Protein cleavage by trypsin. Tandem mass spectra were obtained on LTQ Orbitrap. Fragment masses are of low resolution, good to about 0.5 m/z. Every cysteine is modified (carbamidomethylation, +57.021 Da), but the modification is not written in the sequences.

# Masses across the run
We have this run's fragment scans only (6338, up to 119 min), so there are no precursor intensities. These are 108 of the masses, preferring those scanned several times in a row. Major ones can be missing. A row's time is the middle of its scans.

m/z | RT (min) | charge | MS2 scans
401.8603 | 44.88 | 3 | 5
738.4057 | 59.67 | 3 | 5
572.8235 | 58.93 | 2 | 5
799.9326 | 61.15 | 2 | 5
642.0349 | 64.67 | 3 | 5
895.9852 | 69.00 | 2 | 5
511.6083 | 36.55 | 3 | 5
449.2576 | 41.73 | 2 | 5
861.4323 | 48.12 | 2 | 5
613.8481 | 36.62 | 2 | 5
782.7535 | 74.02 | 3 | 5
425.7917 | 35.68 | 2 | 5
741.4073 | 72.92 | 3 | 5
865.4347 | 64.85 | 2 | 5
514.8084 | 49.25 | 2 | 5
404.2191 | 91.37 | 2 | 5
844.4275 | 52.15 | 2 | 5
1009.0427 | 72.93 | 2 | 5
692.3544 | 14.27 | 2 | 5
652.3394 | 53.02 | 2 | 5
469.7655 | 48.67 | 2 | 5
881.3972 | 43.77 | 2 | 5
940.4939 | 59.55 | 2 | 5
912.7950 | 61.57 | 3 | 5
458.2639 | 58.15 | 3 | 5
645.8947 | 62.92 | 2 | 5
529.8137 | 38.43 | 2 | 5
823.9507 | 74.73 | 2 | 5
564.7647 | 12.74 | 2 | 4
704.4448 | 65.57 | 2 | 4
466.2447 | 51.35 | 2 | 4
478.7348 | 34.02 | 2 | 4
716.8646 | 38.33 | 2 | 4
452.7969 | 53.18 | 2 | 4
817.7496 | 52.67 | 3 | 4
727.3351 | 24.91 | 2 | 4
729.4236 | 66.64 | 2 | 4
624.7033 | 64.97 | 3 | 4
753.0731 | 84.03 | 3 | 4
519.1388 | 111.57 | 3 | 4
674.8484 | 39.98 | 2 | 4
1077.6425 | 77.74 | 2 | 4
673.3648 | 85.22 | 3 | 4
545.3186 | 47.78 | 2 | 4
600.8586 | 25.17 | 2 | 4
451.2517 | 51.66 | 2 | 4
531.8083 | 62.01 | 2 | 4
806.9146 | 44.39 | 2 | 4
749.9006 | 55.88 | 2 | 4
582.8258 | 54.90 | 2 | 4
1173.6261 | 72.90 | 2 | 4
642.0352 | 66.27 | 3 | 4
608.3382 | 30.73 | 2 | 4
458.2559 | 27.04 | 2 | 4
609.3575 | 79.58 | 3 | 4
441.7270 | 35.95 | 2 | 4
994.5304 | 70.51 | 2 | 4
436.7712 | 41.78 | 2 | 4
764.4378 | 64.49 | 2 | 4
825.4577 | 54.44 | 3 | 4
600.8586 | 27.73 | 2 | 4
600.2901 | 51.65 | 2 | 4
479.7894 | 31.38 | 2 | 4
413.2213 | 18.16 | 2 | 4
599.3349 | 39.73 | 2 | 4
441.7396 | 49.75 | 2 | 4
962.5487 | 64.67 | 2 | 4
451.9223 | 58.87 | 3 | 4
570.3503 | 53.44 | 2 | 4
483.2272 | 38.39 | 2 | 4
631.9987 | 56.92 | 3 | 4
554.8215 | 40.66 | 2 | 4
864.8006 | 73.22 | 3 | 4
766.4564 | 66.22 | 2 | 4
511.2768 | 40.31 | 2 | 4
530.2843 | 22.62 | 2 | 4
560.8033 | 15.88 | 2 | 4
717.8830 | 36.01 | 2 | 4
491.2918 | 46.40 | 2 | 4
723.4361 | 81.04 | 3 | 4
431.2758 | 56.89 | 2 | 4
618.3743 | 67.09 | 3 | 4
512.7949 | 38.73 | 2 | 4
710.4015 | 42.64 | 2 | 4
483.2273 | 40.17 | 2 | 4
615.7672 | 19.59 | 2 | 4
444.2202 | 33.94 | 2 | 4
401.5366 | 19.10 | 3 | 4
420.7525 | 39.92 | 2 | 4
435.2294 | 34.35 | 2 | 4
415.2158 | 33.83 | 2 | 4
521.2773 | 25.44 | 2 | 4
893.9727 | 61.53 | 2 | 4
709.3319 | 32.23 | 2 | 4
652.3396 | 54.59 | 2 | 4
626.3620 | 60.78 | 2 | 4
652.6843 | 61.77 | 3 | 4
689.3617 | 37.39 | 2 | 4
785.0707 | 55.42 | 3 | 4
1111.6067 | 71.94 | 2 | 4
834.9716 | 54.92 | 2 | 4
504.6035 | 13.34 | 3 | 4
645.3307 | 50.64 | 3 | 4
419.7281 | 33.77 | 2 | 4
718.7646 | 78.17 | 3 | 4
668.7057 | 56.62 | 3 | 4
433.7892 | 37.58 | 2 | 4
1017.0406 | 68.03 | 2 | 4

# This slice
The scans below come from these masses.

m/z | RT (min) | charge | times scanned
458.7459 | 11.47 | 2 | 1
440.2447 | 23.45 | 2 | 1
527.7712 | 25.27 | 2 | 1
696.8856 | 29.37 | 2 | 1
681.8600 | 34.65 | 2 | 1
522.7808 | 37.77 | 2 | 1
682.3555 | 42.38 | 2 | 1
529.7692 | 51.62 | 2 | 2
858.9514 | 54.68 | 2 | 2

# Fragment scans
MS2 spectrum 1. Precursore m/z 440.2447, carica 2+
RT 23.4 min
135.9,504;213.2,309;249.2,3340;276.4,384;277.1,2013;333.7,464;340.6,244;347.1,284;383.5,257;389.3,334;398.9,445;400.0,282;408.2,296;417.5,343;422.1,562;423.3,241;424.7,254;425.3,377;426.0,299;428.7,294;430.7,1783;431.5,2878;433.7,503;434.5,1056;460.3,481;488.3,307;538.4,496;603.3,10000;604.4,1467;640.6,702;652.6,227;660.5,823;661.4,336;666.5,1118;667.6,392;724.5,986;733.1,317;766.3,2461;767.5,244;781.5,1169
First choice: IYDVIEK - 80% / LVEVYEK - 20%
Different peptides fit this precursor.
Peak assignments (top candidate):
135.9,504 [Imm-Y];213.2,309 [unknown];249.2,3340 [a2];276.4,384 [unknown];277.1,2013 [b2];333.7,464 [unknown];340.6,244 [unknown];347.1,284 [unknown];383.5,257 [unknown];389.3,334 [y3];398.9,445 [unknown];400.0,282 [unknown];408.2,296 [unknown];417.5,343 [unknown];422.1,562 [unknown];423.3,241 [unknown];424.7,254 [unknown];425.3,377 [unknown];426.0,299 [unknown];428.7,294 [unknown];430.7,1783 [unknown];431.5,2878 [parent-H2O++];433.7,503 [unknown];434.5,1056 [unknown];460.3,481 [unknown];488.3,307 [y4];538.4,496 [unknown];603.3,10000 [y5];604.4,1467 [unknown];640.6,702 [unknown];652.6,227 [unknown];660.5,823 [unknown];661.4,336 [unknown];666.5,1118 [unknown];667.6,392 [unknown];724.5,986 [unknown];733.1,317 [unknown];766.3,2461 [y6];767.5,244 [unknown];781.5,1169 [unknown]

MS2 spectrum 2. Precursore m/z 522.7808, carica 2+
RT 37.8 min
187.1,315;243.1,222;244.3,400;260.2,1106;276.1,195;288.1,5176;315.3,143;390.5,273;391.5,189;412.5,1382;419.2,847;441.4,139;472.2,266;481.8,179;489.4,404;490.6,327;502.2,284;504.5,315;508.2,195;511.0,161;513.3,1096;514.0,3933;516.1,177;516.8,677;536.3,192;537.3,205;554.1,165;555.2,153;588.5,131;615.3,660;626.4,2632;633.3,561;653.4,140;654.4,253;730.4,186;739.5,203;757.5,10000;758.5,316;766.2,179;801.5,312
First choice: TWMTIPAPK - 99%
Peak assignments:
187.1,315 [unknown];243.1,222 [unknown];244.3,400 [y2];260.2,1106 [a2];276.1,195 [unknown];288.1,5176 [b2];315.3,143 [unknown];390.5,273 [unknown];391.5,189 [unknown];412.5,1382 [y4];419.2,847 [b3];441.4,139 [unknown];472.2,266 [y8++];481.8,179 [unknown];489.4,404 [unknown];490.6,327 [unknown];502.2,284 [b4-H2O];504.5,315 [unknown];508.2,195 [unknown];511.0,161 [unknown];513.3,1096 [unknown];514.0,3933 [parent-H2O++];516.1,177 [unknown];516.8,677 [unknown];536.3,192 [unknown];537.3,205 [unknown];554.1,165 [unknown];555.2,153 [unknown];588.5,131 [unknown];615.3,660 [b5-H2O];626.4,2632 [y6];633.3,561 [b5];653.4,140 [unknown];654.4,253 [unknown];730.4,186 [unknown];739.5,203 [y7-H2O];757.5,10000 [y7];758.5,316 [y7 13C];766.2,179 [unknown];801.5,312 [b7]

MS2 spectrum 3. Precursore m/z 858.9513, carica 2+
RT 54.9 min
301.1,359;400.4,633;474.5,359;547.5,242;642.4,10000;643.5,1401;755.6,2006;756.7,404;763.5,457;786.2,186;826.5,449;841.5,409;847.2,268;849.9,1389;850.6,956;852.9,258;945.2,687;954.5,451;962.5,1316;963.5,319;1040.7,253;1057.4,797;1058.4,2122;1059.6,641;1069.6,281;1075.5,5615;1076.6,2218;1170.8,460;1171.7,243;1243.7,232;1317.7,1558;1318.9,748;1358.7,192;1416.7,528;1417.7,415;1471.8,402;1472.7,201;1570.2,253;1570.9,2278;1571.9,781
First choice: NWVFTDQALPADLVK - 99%
Peak assignments:
301.1,359 [b2];400.4,633 [b3];474.5,359 [y4];547.5,242 [b4];642.4,10000 [y6];643.5,1401 [y6 13C];755.6,2006 [y7];756.7,404 [y7 13C];763.5,457 [b6];786.2,186 [unknown];826.5,449 [y8];841.5,409 [unknown];847.2,268 [unknown];849.9,1389 [parent-H2O++];850.6,956 [unknown];852.9,258 [unknown];945.2,687 [unknown];954.5,451 [y9];962.5,1316 [b8];963.5,319 [b8 13C];1040.7,253 [unknown];1057.4,797 [b9-H2O];1058.4,2122 [b9-NH3];1059.6,641 [b9-NH3 13C];1069.6,281 [y10];1075.5,5615 [b9];1076.6,2218 [b9 13C];1170.8,460 [y11];1171.7,243 [y11 13C];1243.7,232 [b11];1317.7,1558 [y12];1318.9,748 [unknown];1358.7,192 [b12];1416.7,528 [y13];1417.7,415 [y13 13C];1471.8,402 [b13];1472.7,201 [b13 13C];1570.2,253 [unknown];1570.9,2278 [b14];1571.9,781 [b14 13C]

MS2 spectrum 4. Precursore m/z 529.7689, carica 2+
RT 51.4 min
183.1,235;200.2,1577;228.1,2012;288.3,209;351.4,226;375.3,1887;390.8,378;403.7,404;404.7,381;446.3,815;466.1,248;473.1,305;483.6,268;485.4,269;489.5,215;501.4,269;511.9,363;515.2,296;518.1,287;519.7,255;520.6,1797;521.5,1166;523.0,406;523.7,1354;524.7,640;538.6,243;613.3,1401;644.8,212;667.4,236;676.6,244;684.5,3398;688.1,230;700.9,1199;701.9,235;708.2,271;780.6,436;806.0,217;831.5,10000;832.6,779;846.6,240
First choice: NLFAFDFGK - 99%
Peak assignments:
183.1,235 [unknown];200.2,1577 [a2];228.1,2012 [b2];288.3,209 [unknown];351.4,226 [y3];375.3,1887 [b3];390.8,378 [unknown];403.7,404 [unknown];404.7,381 [unknown];446.3,815 [b4];466.1,248 [y4];473.1,305 [unknown];483.6,268 [unknown];485.4,269 [unknown];489.5,215 [unknown];501.4,269 [unknown];511.9,363 [unknown];515.2,296 [unknown];518.1,287 [unknown];519.7,255 [unknown];520.6,1797 [parent-H2O++];521.5,1166 [unknown];523.0,406 [unknown];523.7,1354 [unknown];524.7,640 [unknown];538.6,243 [unknown];613.3,1401 [y5];644.8,212 [unknown];667.4,236 [y6-NH3];676.6,244 [unknown];684.5,3398 [y6];688.1,230 [unknown];700.9,1199 [unknown];701.9,235 [unknown];708.2,271 [b6];780.6,436 [unknown];806.0,217 [unknown];831.5,10000 [y7];832.6,779 [y7 13C];846.6,240 [unknown]

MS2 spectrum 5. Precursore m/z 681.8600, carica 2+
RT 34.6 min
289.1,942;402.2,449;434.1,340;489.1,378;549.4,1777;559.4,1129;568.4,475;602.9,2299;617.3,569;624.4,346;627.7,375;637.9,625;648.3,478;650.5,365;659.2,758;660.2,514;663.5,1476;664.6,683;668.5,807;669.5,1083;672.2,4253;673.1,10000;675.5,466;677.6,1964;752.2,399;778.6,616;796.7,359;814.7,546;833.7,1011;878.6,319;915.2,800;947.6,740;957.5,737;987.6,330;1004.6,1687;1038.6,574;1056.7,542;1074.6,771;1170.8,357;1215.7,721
First choice: SASIGNGVQFLNR - 99%
Peak assignments:
289.1,942 [y2];402.2,449 [y3];434.1,340 [unknown];489.1,378 [unknown];549.4,1777 [y4];559.4,1129 [y10++ or a7];568.4,475 [unknown];602.9,2299 [y11++];617.3,569 [unknown];624.4,346 [unknown];627.7,375 [unknown];637.9,625 [unknown];648.3,478 [unknown];650.5,365 [unknown];659.2,758 [unknown];660.2,514 [unknown];663.5,1476 [unknown];664.6,683 [unknown];668.5,807 [b8-H2O];669.5,1083 [b8-NH3];672.2,4253 [unknown];673.1,10000 [parent-H2O++];675.5,466 [unknown];677.6,1964 [y5];752.2,399 [unknown];778.6,616 [unknown];796.7,359 [unknown];814.7,546 [b9];833.7,1011 [y7];878.6,319 [unknown];915.2,800 [unknown];947.6,740 [y8];957.5,737 [unknown];987.6,330 [y9-NH3];1004.6,1687 [y9];1038.6,574 [unknown];1056.7,542 [b11-H2O];1074.6,771 [b11];1170.8,357 [b12-H2O];1215.7,721 [unknown]

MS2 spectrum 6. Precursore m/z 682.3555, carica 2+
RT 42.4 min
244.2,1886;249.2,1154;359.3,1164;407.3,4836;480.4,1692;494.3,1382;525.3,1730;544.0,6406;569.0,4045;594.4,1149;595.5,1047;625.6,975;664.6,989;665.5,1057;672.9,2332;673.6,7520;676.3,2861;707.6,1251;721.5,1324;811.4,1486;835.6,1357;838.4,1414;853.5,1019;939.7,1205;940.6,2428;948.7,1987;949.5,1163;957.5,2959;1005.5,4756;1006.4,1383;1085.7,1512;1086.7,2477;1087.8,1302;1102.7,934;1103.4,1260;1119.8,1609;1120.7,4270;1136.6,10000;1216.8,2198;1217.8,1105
First choice: NIMGNLNLSYPK - 99%
Peak assignments:
244.2,1886 [y2];249.2,1154 [unknown];359.3,1164 [b3];407.3,4836 [y3];480.4,1692 [unknown];494.3,1382 [y4];525.3,1730 [unknown];544.0,6406 [unknown];569.0,4045 [y10++];594.4,1149 [unknown];595.5,1047 [unknown];625.6,975 [y11++ or b6-H2O];664.6,989 [unknown];665.5,1057 [unknown];672.9,2332 [unknown];673.6,7520 [parent-H2O++];676.3,2861 [unknown];707.6,1251 [unknown];721.5,1324 [y6];811.4,1486 [unknown];835.6,1357 [unknown];838.4,1414 [unknown];853.5,1019 [b8-NH3];939.7,1205 [b9-H2O];940.6,2428 [b9-NH3];948.7,1987 [y8];949.5,1163 [y8 13C];957.5,2959 [b9];1005.5,4756 [y9];1006.4,1383 [y9 13C];1085.7,1512 [unknown];1086.7,2477 [unknown];1087.8,1302 [unknown];1102.7,934 [b10-H2O];1103.4,1260 [b10-NH3];1119.8,1609 [unknown];1120.7,4270 [b10];1136.6,10000 [y10];1216.8,2198 [unknown];1217.8,1105 [unknown]

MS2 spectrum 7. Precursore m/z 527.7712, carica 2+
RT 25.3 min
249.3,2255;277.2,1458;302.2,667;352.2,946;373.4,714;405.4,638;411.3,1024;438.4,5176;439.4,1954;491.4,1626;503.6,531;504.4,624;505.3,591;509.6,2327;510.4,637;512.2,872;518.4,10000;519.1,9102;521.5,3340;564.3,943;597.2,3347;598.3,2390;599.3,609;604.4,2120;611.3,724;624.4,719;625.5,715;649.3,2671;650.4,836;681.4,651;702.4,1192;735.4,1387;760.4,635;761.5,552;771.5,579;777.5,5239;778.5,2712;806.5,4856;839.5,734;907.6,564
First choice: FTAMINTTR - 99%
Peak assignments:
249.3,2255 [b2];277.2,1458 [unknown];302.2,667 [b3-H2O];352.2,946 [unknown];373.4,714 [unknown];405.4,638 [unknown];411.3,1024 [unknown];438.4,5176 [unknown];439.4,1954 [unknown];491.4,1626 [y4];503.6,531 [unknown];504.4,624 [unknown];505.3,591 [unknown];509.6,2327 [unknown];510.4,637 [unknown];512.2,872 [unknown];518.4,10000 [parent-H2O++];519.1,9102 [unknown];521.5,3340 [unknown];564.3,943 [b5];597.2,3347 [unknown];598.3,2390 [unknown];599.3,609 [unknown];604.4,2120 [y5];611.3,724 [unknown];624.4,719 [unknown];625.5,715 [unknown];649.3,2671 [unknown];650.4,836 [unknown];681.4,651 [unknown];702.4,1192 [unknown];735.4,1387 [y6];760.4,635 [unknown];761.5,552 [unknown];771.5,579 [unknown];777.5,5239 [unknown];778.5,2712 [unknown];806.5,4856 [y7];839.5,734 [unknown];907.6,564 [y8]

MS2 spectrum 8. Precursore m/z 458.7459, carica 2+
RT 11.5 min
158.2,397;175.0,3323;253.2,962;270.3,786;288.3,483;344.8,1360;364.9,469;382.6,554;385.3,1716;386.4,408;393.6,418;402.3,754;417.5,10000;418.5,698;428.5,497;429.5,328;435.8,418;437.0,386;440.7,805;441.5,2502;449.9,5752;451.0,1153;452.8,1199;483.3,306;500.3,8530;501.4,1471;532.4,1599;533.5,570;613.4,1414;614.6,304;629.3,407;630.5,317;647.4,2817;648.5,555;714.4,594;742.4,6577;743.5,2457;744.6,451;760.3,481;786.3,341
First choice: RIDDELR - 50% / RLDDEIR - 50%
These differ only by I and L, which have the same mass.
Peak assignments (top candidate):
158.2,397 [y1-NH3];175.0,3323 [y1];253.2,962 [b2-NH3];270.3,786 [unknown];288.3,483 [y2];344.8,1360 [unknown];364.9,469 [unknown];382.6,554 [unknown];385.3,1716 [b3];386.4,408 [b3 13C];393.6,418 [unknown];402.3,754 [unknown];417.5,10000 [y3];418.5,698 [y3 13C];428.5,497 [unknown];429.5,328 [unknown];435.8,418 [unknown];437.0,386 [unknown];440.7,805 [unknown];441.5,2502 [unknown];449.9,5752 [parent-H2O++];451.0,1153 [unknown];452.8,1199 [unknown];483.3,306 [b4-NH3];500.3,8530 [b4];501.4,1471 [b4 13C];532.4,1599 [y4];533.5,570 [y4 13C];613.4,1414 [unknown];614.6,304 [unknown];629.3,407 [unknown];630.5,317 [unknown];647.4,2817 [y5];648.5,555 [y5 13C];714.4,594 [a6];742.4,6577 [b6];743.5,2457 [b6 13C];744.6,451 [unknown];760.3,481 [y6];786.3,341 [unknown]

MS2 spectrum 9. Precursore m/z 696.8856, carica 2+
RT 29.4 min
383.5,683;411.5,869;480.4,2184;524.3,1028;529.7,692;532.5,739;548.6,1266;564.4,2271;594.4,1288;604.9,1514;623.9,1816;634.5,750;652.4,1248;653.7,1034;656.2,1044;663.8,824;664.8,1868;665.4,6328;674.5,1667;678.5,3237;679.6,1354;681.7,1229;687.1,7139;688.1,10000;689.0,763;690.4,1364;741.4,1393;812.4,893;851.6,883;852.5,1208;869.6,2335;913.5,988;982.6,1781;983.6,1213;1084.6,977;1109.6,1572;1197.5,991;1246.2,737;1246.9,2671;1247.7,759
First choice: SPLLLQM(+15.99)NPVHK - 99%
Peak assignments:
383.5,683 [unknown];411.5,869 [b4];480.4,2184 [y4];524.3,1028 [b5];529.7,692 [unknown];532.5,739 [unknown];548.6,1266 [y9++];564.4,2271 [unknown];594.4,1288 [y5];604.9,1514 [y10++];623.9,1816 [b11++];634.5,750 [b6-H2O];652.4,1248 [b6];653.7,1034 [y11++];656.2,1044 [unknown];663.8,824 [unknown];664.8,1868 [unknown];665.4,6328 [unknown];674.5,1667 [unknown];678.5,3237 [unknown];679.6,1354 [unknown];681.7,1229 [unknown];687.1,7139 [unknown];688.1,10000 [parent-H2O++];689.0,763 [unknown];690.4,1364 [unknown];741.4,1393 [y6];812.4,893 [unknown];851.6,883 [unknown];852.5,1208 [y7-NH3];869.6,2335 [y7];913.5,988 [b8];982.6,1781 [y8];983.6,1213 [y8 13C];1084.6,977 [unknown];1109.6,1572 [b10];1197.5,991 [unknown];1246.2,737 [unknown];1246.9,2671 [b11];1247.7,759 [b11 13C]

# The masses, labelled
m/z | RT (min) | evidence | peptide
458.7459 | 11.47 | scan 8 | RIDDELR (I or L uncertain)
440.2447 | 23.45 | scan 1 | IYDVIEK (uncertain)
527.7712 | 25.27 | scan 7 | FTAMINTTR
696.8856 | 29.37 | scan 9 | SPLLLQM(+15.99)NPVHK
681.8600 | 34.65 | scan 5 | SASIGNGVQFLNR
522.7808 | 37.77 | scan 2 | TWMTIPAPK
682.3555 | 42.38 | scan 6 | NIMGNLNLSYPK
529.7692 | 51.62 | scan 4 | NLFAFDFGK
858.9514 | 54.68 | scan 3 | NWVFTDQALPADLVK